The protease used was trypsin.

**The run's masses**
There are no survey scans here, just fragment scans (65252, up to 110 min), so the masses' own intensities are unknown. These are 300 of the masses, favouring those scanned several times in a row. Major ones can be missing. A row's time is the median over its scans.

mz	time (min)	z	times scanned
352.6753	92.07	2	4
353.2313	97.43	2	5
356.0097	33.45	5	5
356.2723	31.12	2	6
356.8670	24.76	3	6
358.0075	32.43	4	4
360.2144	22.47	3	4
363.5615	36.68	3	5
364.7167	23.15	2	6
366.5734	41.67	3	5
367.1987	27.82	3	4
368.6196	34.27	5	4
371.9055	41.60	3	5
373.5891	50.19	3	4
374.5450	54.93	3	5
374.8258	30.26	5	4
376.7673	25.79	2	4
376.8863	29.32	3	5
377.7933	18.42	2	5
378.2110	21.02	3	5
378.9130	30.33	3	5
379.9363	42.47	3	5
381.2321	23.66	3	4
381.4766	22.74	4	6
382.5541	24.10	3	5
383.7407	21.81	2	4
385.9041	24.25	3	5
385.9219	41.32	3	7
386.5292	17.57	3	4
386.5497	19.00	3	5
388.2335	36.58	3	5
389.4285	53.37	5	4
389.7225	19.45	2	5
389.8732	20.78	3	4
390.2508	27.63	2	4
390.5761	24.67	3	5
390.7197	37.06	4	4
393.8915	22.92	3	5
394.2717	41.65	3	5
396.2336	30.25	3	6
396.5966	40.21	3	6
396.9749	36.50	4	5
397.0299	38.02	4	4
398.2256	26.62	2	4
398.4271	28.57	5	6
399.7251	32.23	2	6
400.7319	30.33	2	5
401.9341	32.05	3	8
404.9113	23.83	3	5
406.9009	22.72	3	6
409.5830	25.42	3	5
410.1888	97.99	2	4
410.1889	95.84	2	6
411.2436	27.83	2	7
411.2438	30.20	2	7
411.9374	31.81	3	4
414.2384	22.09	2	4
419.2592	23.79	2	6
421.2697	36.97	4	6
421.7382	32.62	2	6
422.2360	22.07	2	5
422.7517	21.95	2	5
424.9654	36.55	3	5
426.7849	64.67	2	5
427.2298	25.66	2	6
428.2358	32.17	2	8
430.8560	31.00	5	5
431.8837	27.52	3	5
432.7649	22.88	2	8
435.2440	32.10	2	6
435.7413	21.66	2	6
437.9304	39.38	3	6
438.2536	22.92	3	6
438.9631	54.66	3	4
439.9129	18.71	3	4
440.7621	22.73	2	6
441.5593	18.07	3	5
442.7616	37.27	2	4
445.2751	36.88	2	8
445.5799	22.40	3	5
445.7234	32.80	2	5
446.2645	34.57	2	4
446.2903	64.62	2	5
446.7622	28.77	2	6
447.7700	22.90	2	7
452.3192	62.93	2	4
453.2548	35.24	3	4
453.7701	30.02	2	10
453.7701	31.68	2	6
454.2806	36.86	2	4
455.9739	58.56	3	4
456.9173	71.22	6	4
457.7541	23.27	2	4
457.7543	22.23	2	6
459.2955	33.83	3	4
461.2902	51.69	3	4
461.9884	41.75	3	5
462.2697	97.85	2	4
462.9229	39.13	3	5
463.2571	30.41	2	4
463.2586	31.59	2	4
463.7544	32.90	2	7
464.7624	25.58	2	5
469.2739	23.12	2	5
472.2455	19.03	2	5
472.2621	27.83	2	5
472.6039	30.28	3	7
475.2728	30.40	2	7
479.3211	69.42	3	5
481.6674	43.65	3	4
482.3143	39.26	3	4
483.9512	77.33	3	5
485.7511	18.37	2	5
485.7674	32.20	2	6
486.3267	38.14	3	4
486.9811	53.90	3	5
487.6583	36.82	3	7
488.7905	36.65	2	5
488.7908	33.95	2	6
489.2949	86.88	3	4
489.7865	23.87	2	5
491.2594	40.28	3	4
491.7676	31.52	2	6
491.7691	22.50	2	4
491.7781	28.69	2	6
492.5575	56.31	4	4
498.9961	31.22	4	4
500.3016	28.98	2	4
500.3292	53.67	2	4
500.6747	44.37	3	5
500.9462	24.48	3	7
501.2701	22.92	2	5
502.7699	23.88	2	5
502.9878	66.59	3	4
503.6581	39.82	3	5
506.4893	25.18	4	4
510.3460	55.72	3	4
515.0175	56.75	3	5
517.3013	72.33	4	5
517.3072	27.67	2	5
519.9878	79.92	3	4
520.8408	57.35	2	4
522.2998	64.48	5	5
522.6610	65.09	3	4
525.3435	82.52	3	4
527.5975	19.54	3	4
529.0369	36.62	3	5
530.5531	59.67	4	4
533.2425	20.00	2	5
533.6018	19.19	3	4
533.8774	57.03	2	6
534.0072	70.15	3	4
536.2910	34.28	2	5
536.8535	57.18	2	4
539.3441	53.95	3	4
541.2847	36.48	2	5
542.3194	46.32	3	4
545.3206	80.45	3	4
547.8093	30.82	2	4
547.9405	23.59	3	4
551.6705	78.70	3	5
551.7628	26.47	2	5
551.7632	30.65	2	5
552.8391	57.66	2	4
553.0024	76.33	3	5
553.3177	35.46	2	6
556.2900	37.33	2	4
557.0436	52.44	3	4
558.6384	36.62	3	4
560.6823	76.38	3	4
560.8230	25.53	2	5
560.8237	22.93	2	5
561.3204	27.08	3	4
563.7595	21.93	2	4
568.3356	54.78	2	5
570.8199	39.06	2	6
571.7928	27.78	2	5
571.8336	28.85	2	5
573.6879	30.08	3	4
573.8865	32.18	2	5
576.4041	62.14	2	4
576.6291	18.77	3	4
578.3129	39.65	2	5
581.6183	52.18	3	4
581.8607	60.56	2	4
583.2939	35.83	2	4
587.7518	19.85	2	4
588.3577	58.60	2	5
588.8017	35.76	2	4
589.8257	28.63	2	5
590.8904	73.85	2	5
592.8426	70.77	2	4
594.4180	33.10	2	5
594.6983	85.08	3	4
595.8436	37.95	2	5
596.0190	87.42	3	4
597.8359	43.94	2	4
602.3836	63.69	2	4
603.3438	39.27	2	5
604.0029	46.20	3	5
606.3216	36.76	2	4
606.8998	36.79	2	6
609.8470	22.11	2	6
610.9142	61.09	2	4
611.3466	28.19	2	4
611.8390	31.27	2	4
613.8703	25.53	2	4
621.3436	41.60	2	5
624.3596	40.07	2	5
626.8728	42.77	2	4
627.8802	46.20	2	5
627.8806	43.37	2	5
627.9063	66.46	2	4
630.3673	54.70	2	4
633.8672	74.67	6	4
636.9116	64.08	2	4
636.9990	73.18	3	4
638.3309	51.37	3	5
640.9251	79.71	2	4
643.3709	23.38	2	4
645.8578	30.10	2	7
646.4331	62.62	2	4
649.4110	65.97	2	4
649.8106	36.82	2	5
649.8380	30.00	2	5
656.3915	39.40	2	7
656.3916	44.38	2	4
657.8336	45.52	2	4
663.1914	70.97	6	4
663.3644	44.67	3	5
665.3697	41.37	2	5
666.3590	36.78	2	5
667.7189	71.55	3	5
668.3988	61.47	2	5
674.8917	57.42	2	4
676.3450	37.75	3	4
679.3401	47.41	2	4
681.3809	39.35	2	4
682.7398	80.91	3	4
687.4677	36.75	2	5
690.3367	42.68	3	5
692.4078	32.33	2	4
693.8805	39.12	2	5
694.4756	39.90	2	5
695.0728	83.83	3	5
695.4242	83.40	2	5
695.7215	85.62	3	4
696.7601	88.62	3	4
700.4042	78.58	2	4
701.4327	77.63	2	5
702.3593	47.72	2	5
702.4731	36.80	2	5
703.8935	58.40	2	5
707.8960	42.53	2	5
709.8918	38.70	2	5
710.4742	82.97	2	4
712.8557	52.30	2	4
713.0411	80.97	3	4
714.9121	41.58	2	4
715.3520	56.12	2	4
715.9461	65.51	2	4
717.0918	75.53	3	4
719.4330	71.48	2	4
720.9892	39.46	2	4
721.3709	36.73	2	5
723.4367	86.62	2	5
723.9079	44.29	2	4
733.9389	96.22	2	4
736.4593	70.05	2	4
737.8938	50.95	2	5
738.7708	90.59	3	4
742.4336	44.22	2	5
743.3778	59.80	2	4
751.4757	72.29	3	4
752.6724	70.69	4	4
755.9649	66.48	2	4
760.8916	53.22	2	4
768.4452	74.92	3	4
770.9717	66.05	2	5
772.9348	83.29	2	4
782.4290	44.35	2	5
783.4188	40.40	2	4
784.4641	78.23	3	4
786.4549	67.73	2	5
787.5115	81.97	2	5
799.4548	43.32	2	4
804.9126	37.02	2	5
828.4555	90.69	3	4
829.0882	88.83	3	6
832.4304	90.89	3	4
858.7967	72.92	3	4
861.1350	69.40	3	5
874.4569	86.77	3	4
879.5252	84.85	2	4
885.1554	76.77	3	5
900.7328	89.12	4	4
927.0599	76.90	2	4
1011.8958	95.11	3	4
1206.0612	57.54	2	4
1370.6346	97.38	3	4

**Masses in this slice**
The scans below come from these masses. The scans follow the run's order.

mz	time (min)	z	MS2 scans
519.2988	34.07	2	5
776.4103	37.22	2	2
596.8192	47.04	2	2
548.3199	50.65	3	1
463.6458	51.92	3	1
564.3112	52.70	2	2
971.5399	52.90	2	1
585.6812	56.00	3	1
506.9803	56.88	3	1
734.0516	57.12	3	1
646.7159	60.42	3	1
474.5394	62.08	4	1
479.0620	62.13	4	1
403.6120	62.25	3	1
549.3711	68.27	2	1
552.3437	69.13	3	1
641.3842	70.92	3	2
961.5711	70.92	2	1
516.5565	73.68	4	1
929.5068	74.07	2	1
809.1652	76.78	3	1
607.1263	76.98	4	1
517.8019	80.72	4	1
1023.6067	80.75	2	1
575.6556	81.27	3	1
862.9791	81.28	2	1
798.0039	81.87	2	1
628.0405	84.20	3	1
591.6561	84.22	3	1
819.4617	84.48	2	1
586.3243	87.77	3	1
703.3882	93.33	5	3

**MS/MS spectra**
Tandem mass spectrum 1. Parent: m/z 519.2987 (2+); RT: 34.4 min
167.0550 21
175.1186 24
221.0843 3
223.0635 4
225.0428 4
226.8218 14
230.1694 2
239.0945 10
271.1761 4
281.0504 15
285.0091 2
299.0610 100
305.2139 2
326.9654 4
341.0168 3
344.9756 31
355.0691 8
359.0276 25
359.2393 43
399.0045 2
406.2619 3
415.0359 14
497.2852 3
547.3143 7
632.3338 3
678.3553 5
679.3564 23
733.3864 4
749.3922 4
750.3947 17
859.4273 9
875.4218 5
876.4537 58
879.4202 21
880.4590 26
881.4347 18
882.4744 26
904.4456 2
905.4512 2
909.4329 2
What each peak is: y1 (175.12), y2-NH3 (271.18), cleaved tag (305.21), y3 (359.24), b1 (406.26), y6 (632.33), b4 (679.36), b5 (750.39)
Peptide call: (+304.21)-TGTDALR
Estimated confidence: 0.80
Competing matches: nothing close

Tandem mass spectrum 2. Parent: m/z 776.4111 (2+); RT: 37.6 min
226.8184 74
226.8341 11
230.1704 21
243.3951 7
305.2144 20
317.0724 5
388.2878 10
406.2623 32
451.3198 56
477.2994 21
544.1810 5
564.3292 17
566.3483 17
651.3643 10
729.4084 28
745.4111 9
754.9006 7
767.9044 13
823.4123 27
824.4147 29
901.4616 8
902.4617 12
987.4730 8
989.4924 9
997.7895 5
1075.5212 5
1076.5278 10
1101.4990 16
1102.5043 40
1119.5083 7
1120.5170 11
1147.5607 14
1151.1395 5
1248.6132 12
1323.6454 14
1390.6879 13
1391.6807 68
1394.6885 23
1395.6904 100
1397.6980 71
What each peak is: cleaved tag (305.21), b1 (406.26), y1 (451.32), b2 (477.30), b3 (564.33), y2 (566.35), b4 (651.36), y3 (729.41), precursor-NH3^2 (767.90), b6 (823.41), b6 iso1 (824.41), y5 (901.46), y7 (1075.52), b8 (1101.50)
Peptide call: (+304.21)-TASSGDYN(+0.98)K(+304.21)
Estimated confidence: 0.99
Competing matches: nothing close

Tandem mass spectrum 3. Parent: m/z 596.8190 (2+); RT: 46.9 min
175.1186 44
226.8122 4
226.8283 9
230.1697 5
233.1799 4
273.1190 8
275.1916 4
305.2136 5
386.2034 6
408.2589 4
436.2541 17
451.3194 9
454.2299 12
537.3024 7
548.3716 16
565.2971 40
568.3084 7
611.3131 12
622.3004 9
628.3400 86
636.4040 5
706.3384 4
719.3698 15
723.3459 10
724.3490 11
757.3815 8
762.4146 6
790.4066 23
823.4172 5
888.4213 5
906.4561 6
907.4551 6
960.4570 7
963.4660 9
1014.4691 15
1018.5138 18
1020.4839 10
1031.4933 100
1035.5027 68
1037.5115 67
What each peak is: y1 (175.12), y2-NH3 (273.12), cleaved tag (305.21), y3-NH3 (386.20), a1 (408.26), b1 (436.25), internal PGALD (454.23), a2 (537.30), b2 (565.30), y6-NH3 (611.31), y6 (628.34), b4 (719.37), y7 (757.38), a5 (762.41), b5 (790.41), b7 (1018.51)
Peptide call: (+304.21)-MEPGALDR
Estimated confidence: 0.99
Competing matches: nothing close

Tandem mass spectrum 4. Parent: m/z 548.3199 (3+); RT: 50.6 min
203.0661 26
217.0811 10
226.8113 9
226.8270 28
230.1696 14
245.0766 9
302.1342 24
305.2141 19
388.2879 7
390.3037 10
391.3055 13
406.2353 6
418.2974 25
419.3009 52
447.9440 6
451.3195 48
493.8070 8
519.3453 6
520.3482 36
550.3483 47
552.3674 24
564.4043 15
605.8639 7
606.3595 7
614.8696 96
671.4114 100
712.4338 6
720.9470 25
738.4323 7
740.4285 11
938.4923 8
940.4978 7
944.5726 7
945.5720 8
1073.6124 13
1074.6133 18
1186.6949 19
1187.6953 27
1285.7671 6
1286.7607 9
What each peak is: b2 (203.07), b3 (302.13), cleaved tag (305.21), y8^3 (447.94), y1 (451.32), y5^2 (493.81), y6^2 (550.35), y2 (564.40), y7-H2O^2 (605.86), y7-NH3^2 (606.36), y7^2 (614.87), y8^2 (671.41), y9-NH3^2 (712.43), y9^2 (720.95)
Peptide call: SDVIEIREHLK(+304.21)
Estimated confidence: 0.99
Competing matches: nothing close

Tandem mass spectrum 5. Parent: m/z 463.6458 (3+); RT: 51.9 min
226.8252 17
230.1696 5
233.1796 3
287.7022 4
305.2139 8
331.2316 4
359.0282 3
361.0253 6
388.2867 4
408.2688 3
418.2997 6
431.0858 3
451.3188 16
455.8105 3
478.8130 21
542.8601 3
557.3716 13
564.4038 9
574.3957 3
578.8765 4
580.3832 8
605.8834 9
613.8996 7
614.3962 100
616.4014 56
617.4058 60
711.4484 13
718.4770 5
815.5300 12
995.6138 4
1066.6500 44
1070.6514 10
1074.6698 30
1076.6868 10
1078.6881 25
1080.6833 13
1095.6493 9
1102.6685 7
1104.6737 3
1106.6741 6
What each peak is: b2^2 (287.70), cleaved tag (305.21), y3^2 (331.23), y5^2 (408.27), b1 (418.30), y1 (451.32), b2-NH3 (557.37), y2 (564.40), b2 (574.40), b4-NH3 (711.45), y4 (718.48), y5 (815.53)
Peptide call: (+304.21)-LRPGPLK(+304.21)
Estimated confidence: 0.99
Competing matches: nothing close

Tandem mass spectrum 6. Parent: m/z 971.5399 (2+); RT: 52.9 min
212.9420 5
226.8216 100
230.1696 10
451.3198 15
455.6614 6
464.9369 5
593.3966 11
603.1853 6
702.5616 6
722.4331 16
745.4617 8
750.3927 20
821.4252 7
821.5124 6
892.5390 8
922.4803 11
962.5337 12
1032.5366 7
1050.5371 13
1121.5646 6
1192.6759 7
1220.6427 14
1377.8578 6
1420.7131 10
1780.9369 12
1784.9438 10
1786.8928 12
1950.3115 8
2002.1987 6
What each peak is: y1 (451.32), y3 (593.40), y4 (722.43), b5 (750.39), b6 (821.43), y5 (821.51), y6 (892.54), b7 (922.48), precursor-H2O^2 (962.53), b8-H2O (1032.54), b8 (1050.54), b9 (1121.56), y9 (1192.68), b10 (1220.64), b12 (1420.71)
Peptide call: (+304.21)-GSSVDATQAVEAAK(+304.21)
Estimated confidence: 0.99
Competing matches: nothing close

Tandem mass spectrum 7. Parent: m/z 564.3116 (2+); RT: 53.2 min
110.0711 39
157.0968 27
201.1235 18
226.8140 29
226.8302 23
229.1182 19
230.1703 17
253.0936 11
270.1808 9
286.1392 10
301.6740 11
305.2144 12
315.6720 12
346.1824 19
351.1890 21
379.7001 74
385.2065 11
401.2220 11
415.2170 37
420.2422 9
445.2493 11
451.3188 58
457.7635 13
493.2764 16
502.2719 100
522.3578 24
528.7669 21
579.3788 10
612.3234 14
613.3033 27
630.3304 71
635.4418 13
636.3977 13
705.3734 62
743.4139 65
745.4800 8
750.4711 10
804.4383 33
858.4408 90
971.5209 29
What each peak is: b2 (157.10), internal LD-CO (201.12), internal LD (229.12), b3 (270.18), y6^2 (315.67), y3 (346.18), b4 (385.21), y4 (445.25), y5 (502.27), y6-NH3 (613.30), y6 (630.33), y7 (743.41), y8 (858.44), y9 (971.52)
Peptide call: GVLDLQGVNGR
Estimated confidence: 0.99
Competing matches: nothing close

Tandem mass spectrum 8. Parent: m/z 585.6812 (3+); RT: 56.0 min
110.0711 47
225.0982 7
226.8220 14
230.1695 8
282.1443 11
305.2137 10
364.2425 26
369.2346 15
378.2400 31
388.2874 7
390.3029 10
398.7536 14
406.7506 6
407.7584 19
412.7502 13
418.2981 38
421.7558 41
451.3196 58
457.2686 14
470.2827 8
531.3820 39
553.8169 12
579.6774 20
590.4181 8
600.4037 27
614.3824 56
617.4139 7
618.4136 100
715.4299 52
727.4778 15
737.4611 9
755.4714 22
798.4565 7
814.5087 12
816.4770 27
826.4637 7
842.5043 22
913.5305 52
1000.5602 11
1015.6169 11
What each peak is: immonium H (110.07), internal SH (225.10), cleaved tag (305.21), b4-H2O^2 (369.23), b4^2 (378.24), a1 (390.30), b5-H2O^2 (412.75), b1 (418.30), b5^2 (421.76), y1 (451.32), y5^2 (457.27), b6^2 (470.28), b2 (531.38), precursor-H2O^3 (579.68), a3 (590.42), b3-H2O (600.40), y2 (614.38), b3 (618.41), y3 (715.43), a4 (727.48), b4-H2O (737.46), b4 (755.47), a5 (814.51), y4 (816.48), b5 (842.50), y5 (913.53), y6 (1000.56)
Peptide call: (+304.21)-LLSHSPTTYK(+304.21)
Estimated confidence: 0.99
Competing matches: nothing close

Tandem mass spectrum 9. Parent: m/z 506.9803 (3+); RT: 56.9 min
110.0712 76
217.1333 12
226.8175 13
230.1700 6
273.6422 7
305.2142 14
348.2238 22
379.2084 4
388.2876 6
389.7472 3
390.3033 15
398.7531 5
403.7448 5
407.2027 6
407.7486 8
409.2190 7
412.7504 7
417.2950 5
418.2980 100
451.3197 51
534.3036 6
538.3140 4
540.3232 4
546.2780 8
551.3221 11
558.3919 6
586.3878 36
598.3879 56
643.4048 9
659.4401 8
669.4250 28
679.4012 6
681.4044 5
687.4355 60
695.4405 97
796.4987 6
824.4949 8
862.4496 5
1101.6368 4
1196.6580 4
What each peak is: immonium H (110.07), cleaved tag (305.21), y3^2 (348.22), a1 (390.30), b5-H2O^2 (403.74), internal PATH (407.20), b5^2 (412.75), b1 (418.30), y1 (451.32), y7^2 (551.32), a3 (558.39), b3 (586.39), y2 (598.39), a4 (659.44), b4-H2O (669.43), b4 (687.44), y3 (695.44), a5 (796.50), b5 (824.49), y7 (1101.64)
Peptide call: (+304.21)-LPATHPFK(+304.21)
Estimated confidence: 0.99
Competing matches: nothing close

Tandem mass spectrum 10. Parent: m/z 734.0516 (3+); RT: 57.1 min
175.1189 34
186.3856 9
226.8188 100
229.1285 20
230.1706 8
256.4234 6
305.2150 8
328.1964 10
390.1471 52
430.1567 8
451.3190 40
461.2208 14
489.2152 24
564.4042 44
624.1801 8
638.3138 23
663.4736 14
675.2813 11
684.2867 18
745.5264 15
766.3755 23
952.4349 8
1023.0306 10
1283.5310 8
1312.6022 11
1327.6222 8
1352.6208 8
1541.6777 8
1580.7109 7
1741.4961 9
What each peak is: cleaved tag (305.22), internal QGED (430.16), y1 (451.32), y2 (564.40), b3 (638.31), y3 (663.47), b4 (766.38), b6 (952.43)
Peptide call: (+304.21)-M(+15.99)GEQGEDANDVAVLK(+304.21)
Estimated confidence: 0.90
Competing matches: nothing close

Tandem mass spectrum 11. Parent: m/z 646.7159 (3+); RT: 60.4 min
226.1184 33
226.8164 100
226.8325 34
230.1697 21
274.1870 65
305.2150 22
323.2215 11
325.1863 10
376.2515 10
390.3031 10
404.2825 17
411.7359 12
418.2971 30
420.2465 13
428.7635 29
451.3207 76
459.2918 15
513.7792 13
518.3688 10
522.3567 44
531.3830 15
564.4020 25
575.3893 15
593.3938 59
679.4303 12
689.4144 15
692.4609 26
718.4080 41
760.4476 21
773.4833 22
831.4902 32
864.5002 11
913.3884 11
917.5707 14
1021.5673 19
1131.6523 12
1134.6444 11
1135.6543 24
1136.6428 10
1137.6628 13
What each peak is: cleaved tag (305.22), internal PQV (325.19), a1 (390.30), b1 (418.30), y1 (451.32), y6^2 (459.29), y2 (522.36), b2 (531.38), y3 (593.39), y4 (692.46), b4 (773.48), y6 (917.57), b6 (1021.57)
Peptide call: (+304.21)-ILNQTM(+15.99)PQVAAK(+304.21)
Estimated confidence: 0.99
Competing matches: nothing close

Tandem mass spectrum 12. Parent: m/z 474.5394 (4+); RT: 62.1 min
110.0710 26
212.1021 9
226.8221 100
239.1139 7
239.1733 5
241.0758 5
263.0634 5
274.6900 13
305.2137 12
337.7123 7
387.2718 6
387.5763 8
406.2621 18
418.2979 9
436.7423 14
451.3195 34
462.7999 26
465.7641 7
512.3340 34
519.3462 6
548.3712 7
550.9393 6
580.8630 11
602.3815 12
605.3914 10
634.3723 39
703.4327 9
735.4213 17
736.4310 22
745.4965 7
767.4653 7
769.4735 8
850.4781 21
What each peak is: immonium H (110.07), internal TH (239.11), cleaved tag (305.21), y7^3 (387.58), b1 (406.26), b5^2 (436.74), y1 (451.32), y5^2 (462.80), y6^2 (512.33), b2 (519.35), y7^2 (580.86), b3 (634.37), b4 (735.42), y10-H2O^2 (736.43)
Peptide call: (+304.21)-TIDTHVFGLRK(+304.21)
Estimated confidence: 0.98
Competing matches: nothing close

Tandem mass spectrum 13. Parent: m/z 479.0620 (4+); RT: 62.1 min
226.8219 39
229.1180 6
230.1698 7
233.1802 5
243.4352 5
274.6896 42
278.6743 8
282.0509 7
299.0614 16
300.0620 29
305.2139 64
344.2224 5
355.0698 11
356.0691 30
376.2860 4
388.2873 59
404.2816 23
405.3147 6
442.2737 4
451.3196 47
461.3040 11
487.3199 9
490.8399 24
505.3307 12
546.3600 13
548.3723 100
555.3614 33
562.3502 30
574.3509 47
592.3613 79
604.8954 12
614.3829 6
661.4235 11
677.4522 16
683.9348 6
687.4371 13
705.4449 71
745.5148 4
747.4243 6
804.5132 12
What each peak is: internal VE (229.12), y2^2 (274.69), cleaved tag (305.21), a1 (376.29), b1 (404.28), y1 (451.32), b2-H2O (487.32), y3^2 (490.84), b2 (505.33), y4-H2O^2 (546.36), y2 (548.37), y4^2 (555.36), internal EK(+304.21) (562.35), b3-H2O (574.35), b3 (592.36), y5^2 (604.90), internal VEK(+304.21) (661.42), a4 (677.45), b4-H2O (687.44), b4 (705.44), b5 (804.51)
Peptide call: (+304.21)-VTSLVEK(+304.21)PK(+304.21)
Estimated confidence: 0.99
Competing matches: nothing close

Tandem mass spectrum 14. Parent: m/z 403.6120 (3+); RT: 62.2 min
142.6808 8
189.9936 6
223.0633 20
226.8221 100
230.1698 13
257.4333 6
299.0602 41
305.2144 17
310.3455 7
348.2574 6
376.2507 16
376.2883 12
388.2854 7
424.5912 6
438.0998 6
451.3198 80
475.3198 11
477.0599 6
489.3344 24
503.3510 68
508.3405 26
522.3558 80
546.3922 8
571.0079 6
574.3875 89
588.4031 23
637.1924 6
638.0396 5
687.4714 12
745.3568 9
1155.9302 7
What each peak is: no assignments
Peptide call: no peptide assigned

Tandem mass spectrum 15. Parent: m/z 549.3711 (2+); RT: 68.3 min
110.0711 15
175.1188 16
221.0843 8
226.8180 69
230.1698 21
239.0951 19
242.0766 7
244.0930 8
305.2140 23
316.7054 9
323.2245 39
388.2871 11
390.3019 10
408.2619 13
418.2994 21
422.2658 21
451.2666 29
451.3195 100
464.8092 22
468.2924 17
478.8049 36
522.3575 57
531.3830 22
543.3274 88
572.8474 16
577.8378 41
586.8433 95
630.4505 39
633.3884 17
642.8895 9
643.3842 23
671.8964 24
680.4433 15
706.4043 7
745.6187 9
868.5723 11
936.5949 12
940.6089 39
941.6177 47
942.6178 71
What each peak is: y1 (175.12), cleaved tag (305.21), a1 (390.30), b1 (418.30), y4-NH3 (451.27), y4 (468.29), b2 (531.38), b3 (630.45), y6 (680.44)
Peptide call: (+304.21)-ILVPPVR
Estimated confidence: 0.90
Competing matches: nothing close

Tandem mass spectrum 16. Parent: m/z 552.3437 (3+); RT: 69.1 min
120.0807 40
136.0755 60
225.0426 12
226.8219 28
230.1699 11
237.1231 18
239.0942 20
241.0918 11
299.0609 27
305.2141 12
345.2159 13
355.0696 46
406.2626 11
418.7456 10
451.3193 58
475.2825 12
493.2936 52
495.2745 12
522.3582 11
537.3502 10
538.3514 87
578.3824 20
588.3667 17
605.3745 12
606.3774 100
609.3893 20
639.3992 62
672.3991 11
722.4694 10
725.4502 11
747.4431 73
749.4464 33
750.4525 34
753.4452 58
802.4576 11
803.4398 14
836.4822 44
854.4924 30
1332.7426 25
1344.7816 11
What each peak is: cleaved tag (305.21), b3^2 (345.22), y1 (451.32), y6-NH3^2 (475.28), y2 (522.36), y3 (609.39), b3-NH3 (672.40), y4 (722.47), b4-H2O (802.46), b4-NH3 (803.44)
Peptide call: (+304.21)-IRDMILSAK(+304.21)
Estimated confidence: 0.55
Competing matches: (+304.21)-IRDMIISAK(+304.21), probability 0.35
Leucine and isoleucine cannot be told apart here.
Probably mixed in: (+304.21)-TSIFTYTSK(+304.21), 3+, precursor 552.65. Ions: b2 (493.29), y2 (538.35), b3 (606.38), y3 (639.40), b4 (753.45), b5 (854.49)

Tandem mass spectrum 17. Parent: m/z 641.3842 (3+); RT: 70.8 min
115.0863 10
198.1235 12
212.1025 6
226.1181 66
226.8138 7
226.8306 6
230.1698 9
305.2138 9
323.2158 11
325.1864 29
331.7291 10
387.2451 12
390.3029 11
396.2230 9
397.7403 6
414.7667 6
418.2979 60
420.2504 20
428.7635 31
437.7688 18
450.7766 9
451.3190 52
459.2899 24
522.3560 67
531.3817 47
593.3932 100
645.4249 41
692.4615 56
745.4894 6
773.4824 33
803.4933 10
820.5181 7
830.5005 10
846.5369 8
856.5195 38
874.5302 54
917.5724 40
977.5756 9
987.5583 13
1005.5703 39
Compared with scan 11, the neutral mass is about 16.00 Da lighter. Shared peaks include that scan's b2, b4, y1, y2, y3, y4, y6 and y6^2. Moved by the same mass: scan 11's b6 to 1005.57.
What each peak is: internal PQ-CO (198.12), internal PQ (226.12), cleaved tag (305.21), internal PQV (325.19), a1 (390.30), internal PQVA (396.22), b1 (418.30), y6-NH3^2 (450.78), y1 (451.32), y6^2 (459.29), y2 (522.36), b2 (531.38), y3 (593.39), b3 (645.42), y4 (692.46), a4 (745.49), b4 (773.48), y5-NH3 (803.49), y5 (820.52), a5 (846.54), b5-H2O (856.52), b5 (874.53), y6 (917.57), a6 (977.58), b6-H2O (987.56), b6 (1005.57)
Peptide call: (+304.21)-ILNQTMPQVAAK(+304.21)
Estimated confidence: 0.99
Competing matches: nothing close

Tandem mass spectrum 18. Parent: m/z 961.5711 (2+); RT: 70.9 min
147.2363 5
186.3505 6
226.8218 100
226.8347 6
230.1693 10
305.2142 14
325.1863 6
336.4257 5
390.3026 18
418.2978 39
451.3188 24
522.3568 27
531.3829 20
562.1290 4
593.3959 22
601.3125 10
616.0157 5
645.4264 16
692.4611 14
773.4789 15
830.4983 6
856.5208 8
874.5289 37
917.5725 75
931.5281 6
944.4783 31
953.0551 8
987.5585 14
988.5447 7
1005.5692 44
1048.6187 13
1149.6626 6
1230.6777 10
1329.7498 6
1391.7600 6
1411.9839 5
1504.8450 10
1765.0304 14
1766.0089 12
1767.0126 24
The same neutral mass as scan 17, at another charge and at about the same time. Shared peaks include that scan's b4, b5, b6, y1, y2, y3, y4 and y6.
What each peak is: cleaved tag (305.21), internal PQV (325.19), a1 (390.30), b1 (418.30), y1 (451.32), y2 (522.36), b2 (531.38), y3 (593.40), b3 (645.43), y4 (692.46), b4 (773.48), b5-H2O (856.52), b5 (874.53), y6 (917.57), precursor-NH3^2 (953.06), b6-H2O (987.56), b6-NH3 (988.54), b6 (1005.57), y7 (1048.62), y8 (1149.66), b8 (1230.68), b9 (1329.75), y10 (1391.76), y11 (1504.85)
Peptide call: (+304.21)-ILNQTMPQVAAK(+304.21)
Estimated confidence: 0.99
Competing matches: nothing close

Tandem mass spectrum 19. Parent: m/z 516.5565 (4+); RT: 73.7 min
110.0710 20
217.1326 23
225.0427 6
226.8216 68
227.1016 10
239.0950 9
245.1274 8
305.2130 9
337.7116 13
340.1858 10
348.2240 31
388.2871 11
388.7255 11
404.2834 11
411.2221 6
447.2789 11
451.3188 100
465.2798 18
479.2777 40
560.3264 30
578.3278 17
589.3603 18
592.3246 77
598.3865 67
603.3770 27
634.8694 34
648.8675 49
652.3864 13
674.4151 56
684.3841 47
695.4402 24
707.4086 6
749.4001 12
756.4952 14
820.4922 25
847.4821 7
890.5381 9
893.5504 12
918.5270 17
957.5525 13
What each peak is: immonium H (110.07), internal PF-CO (217.13), internal PE (227.10), internal PF (245.13), cleaved tag (305.21), internal PEI (340.19), y3^2 (348.22), b1 (404.28), internal PEIA (411.22), y1 (451.32), b6^2 (479.28), b8^2 (592.32), y2 (598.39), b9^2 (648.87), b10^2 (684.38), y3 (695.44), b4 (707.41), b5-CH4SO (756.50), b5 (820.49), b6-CH4SO (893.55), b6 (957.55)
Peptide call: (+304.21)-VVM(+15.99)GLHPEIAPFK(+304.21) isolated at M+1
Estimated confidence: 0.99
Competing matches: nothing close

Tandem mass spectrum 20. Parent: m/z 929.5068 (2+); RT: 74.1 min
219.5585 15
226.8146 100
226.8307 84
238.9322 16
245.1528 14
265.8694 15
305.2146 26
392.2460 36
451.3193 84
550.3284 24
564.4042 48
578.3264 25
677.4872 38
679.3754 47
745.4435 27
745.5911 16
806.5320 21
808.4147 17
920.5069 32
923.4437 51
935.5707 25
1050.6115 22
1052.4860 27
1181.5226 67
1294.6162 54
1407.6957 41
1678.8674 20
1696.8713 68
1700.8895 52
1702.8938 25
What each peak is: cleaved tag (305.21), b1 (392.25), y1 (451.32), a2 (550.33), y2 (564.40), b2 (578.33), y3 (677.49), b3 (679.38), y4 (806.53), b4 (808.41), precursor-H2O^2 (920.51), b5 (923.44), y5 (935.57), y6 (1050.61), b6 (1052.49), b7 (1181.52), b8 (1294.62), b9 (1407.70)
Peptide call: (+304.21)-SWTEDEELLK(+304.21)
Estimated confidence: 0.99
Competing matches: nothing close

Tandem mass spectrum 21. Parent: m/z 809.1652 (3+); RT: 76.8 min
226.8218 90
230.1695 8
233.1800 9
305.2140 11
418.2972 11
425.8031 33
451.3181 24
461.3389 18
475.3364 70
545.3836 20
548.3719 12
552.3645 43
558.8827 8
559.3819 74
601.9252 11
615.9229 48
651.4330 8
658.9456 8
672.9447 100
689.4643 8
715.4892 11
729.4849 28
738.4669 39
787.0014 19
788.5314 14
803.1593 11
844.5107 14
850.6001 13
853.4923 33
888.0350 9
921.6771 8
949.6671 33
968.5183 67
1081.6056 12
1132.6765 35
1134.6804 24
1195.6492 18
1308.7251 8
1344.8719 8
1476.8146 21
What each peak is: cleaved tag (305.21), b1 (418.30), b2^2 (425.80), y1 (451.32), b3^2 (475.34), y2 (552.36), b5^2 (559.38), b6^2 (615.92), y3 (651.43), b7^2 (672.94), b8^2 (729.48), y4 (738.47), b9^2 (787.00), precursor-H2O^3 (803.16), b10^2 (844.51), b2 (850.60), y5 (853.49), b11^2 (888.04), a3 (921.68), b3 (949.67), y6 (968.52), y7 (1081.61), y8 (1195.65), y9 (1308.73), b7 (1344.87), y11 (1476.81)
Peptide call: (+304.21)-LK(+304.21)VPAININ(+0.98)DSVTK(+304.21)
Estimated confidence: 0.99
Competing matches: nothing close

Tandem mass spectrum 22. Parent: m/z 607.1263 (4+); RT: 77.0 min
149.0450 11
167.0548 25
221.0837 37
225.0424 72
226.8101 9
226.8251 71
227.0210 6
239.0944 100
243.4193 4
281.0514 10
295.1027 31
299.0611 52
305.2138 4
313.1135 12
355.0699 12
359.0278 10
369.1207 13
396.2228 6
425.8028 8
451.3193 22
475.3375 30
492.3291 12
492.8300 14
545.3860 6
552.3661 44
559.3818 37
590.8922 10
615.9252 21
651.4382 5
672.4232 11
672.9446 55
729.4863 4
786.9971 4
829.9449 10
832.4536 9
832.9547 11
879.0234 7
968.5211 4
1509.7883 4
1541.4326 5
Same neutral mass as scan 21, in a different charge state and at about the same time. Recurring here: scan 21's b6^2, b7^2, b8^2, b9^2, y1, y2, y3 and y6.
What each peak is: cleaved tag (305.21), internal PAIN (396.22), b2^2 (425.80), y1 (451.32), b3^2 (475.34), y2 (552.37), b5^2 (559.38), b6^2 (615.93), y3 (651.44), b7^2 (672.94), b8^2 (729.49), b9^2 (787.00), b11-H2O^2 (879.02), y6 (968.52)
Peptide call: (+304.21)-LK(+304.21)VPAININ(+0.98)DSVTK(+304.21)
Estimated confidence: 0.98
Competing matches: nothing close

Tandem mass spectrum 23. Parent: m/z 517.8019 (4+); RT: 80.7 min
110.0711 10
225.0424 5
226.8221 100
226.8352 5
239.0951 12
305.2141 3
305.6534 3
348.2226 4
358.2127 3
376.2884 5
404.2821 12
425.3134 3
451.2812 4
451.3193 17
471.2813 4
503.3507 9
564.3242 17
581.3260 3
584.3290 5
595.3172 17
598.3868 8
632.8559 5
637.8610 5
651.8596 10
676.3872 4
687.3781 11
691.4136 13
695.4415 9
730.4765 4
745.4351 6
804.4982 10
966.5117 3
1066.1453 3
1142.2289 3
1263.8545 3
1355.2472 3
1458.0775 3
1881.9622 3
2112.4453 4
What each peak is: immonium H (110.07), cleaved tag (305.21), y3^2 (348.22), a1 (376.29), b1 (404.28), y1 (451.32), b6^2 (471.28), b2 (503.35), y7^2 (564.32), b8^2 (595.32), y2 (598.39), y8^2 (632.86), b9^2 (651.86), b10^2 (687.38), b4 (691.41), y3 (695.44), b5 (804.50)
Peptide call: (+304.21)-VVMGLHPEIAPFK(+304.21), carrying a sodium ion in place of a proton (+21.982 Da) at an undetermined site
Estimated confidence: 0.90
Competing matches: nothing close

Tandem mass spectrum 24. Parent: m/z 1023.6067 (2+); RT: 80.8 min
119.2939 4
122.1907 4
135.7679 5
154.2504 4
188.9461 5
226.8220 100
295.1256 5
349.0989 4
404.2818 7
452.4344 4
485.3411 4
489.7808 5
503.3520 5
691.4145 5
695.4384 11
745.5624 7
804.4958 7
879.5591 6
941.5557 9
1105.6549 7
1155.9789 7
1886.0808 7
Compared with scan 23, the neutral mass is about 21.98 Da lighter. The peaks in common include that scan's b1, b2, b4, b5 and y3.
What each peak is: b1 (404.28), b2-H2O (485.34), b2 (503.35), b4 (691.41), y3 (695.44), b5 (804.50), y5 (879.56), b6 (941.56), y7 (1105.65)
Peptide call: (+304.21)-VVMGLHPEIAPFK(+304.21)
Estimated confidence: 0.99
Competing matches: nothing close

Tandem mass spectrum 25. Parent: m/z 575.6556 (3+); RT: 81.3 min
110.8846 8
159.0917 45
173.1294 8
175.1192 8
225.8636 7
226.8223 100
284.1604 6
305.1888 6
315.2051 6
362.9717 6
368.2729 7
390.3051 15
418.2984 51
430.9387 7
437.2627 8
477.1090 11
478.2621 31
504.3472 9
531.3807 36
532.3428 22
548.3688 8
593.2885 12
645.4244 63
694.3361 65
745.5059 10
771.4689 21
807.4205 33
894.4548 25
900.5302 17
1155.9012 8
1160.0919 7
What each peak is: immonium W (159.09), y1 (175.12), a1 (390.31), b1 (418.30), y4 (478.26), b2 (531.38), y5 (593.29), b3 (645.42), y6 (694.34), y7 (807.42), y8 (894.45), b5-H2O (900.53)
Peptide call: (+304.21)-LINWSLTDTTTR
Estimated confidence: 0.99
Competing matches: nothing close

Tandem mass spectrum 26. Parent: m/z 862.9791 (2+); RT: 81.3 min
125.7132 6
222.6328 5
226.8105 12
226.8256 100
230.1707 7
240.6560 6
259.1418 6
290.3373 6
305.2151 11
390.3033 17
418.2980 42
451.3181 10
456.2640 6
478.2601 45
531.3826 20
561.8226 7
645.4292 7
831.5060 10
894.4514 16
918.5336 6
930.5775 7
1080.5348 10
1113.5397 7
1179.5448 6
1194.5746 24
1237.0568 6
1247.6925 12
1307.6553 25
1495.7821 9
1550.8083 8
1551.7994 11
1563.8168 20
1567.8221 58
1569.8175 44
The same neutral mass as scan 25, at another charge and at about the same time. The peaks in common include scan 25's b1, b2, b3, y4 and y8.
What each peak is: y2-NH3 (259.14), cleaved tag (305.22), a1 (390.30), b1 (418.30), y4 (478.26), b2 (531.38), b3 (645.43), b4 (831.51), y8 (894.45), b5 (918.53), y9 (1080.53), y10 (1194.57), b8 (1247.69), y11 (1307.66)
Peptide call: (+304.21)-LINWSLTDTTTR
Estimated confidence: 0.99
Competing matches: nothing close

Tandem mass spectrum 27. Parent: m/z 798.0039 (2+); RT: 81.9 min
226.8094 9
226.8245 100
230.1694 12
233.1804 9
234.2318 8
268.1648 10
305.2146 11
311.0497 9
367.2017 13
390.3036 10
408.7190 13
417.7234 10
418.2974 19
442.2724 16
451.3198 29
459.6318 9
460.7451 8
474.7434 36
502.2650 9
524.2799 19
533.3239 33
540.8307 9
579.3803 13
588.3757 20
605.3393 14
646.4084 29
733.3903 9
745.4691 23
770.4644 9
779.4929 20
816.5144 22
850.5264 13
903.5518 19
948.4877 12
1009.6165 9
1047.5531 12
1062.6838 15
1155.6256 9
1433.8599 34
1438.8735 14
What each peak is: cleaved tag (305.21), a1 (390.30), b1 (418.30), y1 (451.32), b2 (533.32), y2 (579.38), b3 (646.41), y4 (779.49), b5 (816.51), y5 (850.53), b6 (903.55), y7 (1062.68)
Peptide call: (+304.21)-LDLVASLQK(+304.21)
Estimated confidence: 0.99
Competing matches: nothing close

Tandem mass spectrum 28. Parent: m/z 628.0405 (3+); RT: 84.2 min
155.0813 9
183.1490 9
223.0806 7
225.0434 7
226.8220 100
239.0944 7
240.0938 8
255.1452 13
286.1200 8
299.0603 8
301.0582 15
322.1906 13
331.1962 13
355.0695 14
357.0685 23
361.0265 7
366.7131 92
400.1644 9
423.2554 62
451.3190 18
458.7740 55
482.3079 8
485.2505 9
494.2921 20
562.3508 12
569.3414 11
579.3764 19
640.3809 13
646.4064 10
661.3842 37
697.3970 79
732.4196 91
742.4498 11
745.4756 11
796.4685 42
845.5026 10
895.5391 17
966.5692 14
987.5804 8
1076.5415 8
What each peak is: y2-NH3 (255.15), y4 (482.31), a3 (562.35), y5 (569.34), y6 (640.38), b4 (661.38), y7 (697.40), b5 (732.42), y8 (796.47), b6 (845.50), y9 (895.54), y10 (966.57), b8 (987.58)
Peptide call: (+304.21)-TPSAALAAVVGASPLPR
Estimated confidence: 0.99
Competing matches: nothing close

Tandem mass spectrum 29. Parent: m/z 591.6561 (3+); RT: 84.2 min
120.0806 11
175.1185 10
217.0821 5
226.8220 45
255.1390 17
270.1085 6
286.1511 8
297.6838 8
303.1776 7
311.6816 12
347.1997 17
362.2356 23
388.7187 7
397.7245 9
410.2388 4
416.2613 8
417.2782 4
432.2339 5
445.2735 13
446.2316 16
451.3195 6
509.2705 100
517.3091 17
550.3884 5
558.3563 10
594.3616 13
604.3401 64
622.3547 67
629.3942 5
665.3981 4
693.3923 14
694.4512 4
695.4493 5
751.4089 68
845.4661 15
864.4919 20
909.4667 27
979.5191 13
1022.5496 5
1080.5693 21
What each peak is: immonium F (120.08), y1 (175.12), internal TD (217.08), y2-NH3 (286.15), y2 (303.18), b1 (362.24), y3 (416.26), b2-CH4SO (445.27), b2 (509.27), y4 (517.31), b3-CH4SO (558.36), a3 (594.36), y5 (604.34), b3 (622.35), b4-CH4SO (629.39), a4 (665.40), b4 (693.39), y6 (751.41), b6-CH4SO (845.47), y7 (864.49), b6 (909.47), y8 (979.52), b7 (1022.55), y9 (1080.57)
Peptide call: (+304.21)-GM(+15.99)LATDLFSTLQR
Estimated confidence: 0.99
Competing matches: nothing close

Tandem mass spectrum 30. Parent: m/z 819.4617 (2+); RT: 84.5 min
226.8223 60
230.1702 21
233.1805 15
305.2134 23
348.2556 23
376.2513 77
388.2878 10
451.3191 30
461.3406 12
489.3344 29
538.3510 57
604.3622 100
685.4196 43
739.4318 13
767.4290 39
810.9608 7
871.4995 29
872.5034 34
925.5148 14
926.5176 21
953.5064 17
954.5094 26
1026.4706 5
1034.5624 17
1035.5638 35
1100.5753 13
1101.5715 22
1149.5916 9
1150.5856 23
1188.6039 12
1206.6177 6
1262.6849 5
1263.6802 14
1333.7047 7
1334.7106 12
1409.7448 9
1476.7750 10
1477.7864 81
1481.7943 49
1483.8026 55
What each peak is: cleaved tag (305.21), a1 (348.26), b1 (376.25), y1 (451.32), a2 (461.34), b2 (489.33), y2 (538.35), b3 (604.36), y3 (685.42), a4 (739.43), b4 (767.43), y4 (871.50), a5 (925.51), b5 (953.51), y5 (1034.56), b6 (1100.58), y6 (1149.59), y7 (1262.68)
Peptide call: (+304.21)-AIDYWFSK(+304.21)
Estimated confidence: 0.99
Competing matches: nothing close

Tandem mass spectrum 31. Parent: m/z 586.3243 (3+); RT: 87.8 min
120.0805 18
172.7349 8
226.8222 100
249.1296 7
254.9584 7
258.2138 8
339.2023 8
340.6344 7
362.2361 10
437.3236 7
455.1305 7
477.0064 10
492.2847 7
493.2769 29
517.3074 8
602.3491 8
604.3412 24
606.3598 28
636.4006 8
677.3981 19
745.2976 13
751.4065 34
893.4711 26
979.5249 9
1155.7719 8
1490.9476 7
Compared with scan 29, this peptide measures about 16.00 Da lighter. Recurring here: scan 29's b1, y4, y5, y6 and y8. Shifted by that mass: that scan's b2 to 493.28, b3 to 606.36, b4 to 677.40, b6 to 893.47.
What each peak is: immonium F (120.08), b1 (362.24), b2 (493.28), y4 (517.31), y5 (604.34), b3 (606.36), b4 (677.40), y6 (751.41), b6 (893.47), y8 (979.52)
Peptide call: (+304.21)-GMLATDLFSTLQR
Estimated confidence: 0.99
Competing matches: nothing close

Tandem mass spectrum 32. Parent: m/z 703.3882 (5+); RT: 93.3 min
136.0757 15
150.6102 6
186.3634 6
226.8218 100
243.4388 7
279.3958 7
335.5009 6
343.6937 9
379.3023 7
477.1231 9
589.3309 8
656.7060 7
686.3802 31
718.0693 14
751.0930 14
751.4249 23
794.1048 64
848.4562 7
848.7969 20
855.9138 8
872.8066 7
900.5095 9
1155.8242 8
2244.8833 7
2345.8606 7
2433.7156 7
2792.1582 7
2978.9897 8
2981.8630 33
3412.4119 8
What each peak is: no assignments
Peptide call: unidentified

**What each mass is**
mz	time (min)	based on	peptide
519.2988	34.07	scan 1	(+304.21)-TGTDALR (uncertain)
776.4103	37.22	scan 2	(+304.21)-TASSGDYN(+0.98)K(+304.21)
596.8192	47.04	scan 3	(+304.21)-MEPGALDR
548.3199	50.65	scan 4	SDVIEIREHLK(+304.21)
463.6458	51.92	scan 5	(+304.21)-LRPGPLK(+304.21)
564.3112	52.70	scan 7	GVLDLQGVNGR
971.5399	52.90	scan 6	(+304.21)-GSSVDATQAVEAAK(+304.21)
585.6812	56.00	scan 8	(+304.21)-LLSHSPTTYK(+304.21)
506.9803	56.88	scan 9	(+304.21)-LPATHPFK(+304.21)
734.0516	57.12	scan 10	(+304.21)-M(+15.99)GEQGEDANDVAVLK(+304.21)
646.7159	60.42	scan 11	(+304.21)-ILNQTM(+15.99)PQVAAK(+304.21)
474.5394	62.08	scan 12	(+304.21)-TIDTHVFGLRK(+304.21)
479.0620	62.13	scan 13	(+304.21)-VTSLVEK(+304.21)PK(+304.21)
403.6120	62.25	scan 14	not assigned
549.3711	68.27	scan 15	(+304.21)-ILVPPVR
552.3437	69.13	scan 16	(+304.21)-IRDMILSAK(+304.21) (I or L uncertain)
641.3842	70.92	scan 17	(+304.21)-ILNQTMPQVAAK(+304.21)
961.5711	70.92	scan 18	(+304.21)-ILNQTMPQVAAK(+304.21)
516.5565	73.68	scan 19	(+304.21)-VVM(+15.99)GLHPEIAPFK(+304.21) isolated at M+1
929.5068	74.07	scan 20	(+304.21)-SWTEDEELLK(+304.21)
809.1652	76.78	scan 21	(+304.21)-LK(+304.21)VPAININ(+0.98)DSVTK(+304.21)
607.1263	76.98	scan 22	(+304.21)-LK(+304.21)VPAININ(+0.98)DSVTK(+304.21)
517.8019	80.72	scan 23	(+304.21)-VVMGLHPEIAPFK(+304.21) with a sodium ion in place of a proton (+21.982 Da); the site is not settled
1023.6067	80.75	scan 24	(+304.21)-VVMGLHPEIAPFK(+304.21)
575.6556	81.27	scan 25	(+304.21)-LINWSLTDTTTR
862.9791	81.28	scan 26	(+304.21)-LINWSLTDTTTR
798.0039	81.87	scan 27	(+304.21)-LDLVASLQK(+304.21)
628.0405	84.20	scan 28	(+304.21)-TPSAALAAVVGASPLPR
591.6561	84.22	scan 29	(+304.21)-GM(+15.99)LATDLFSTLQR
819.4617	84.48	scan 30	(+304.21)-AIDYWFSK(+304.21)
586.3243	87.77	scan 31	(+304.21)-GMLATDLFSTLQR
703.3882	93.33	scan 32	not assigned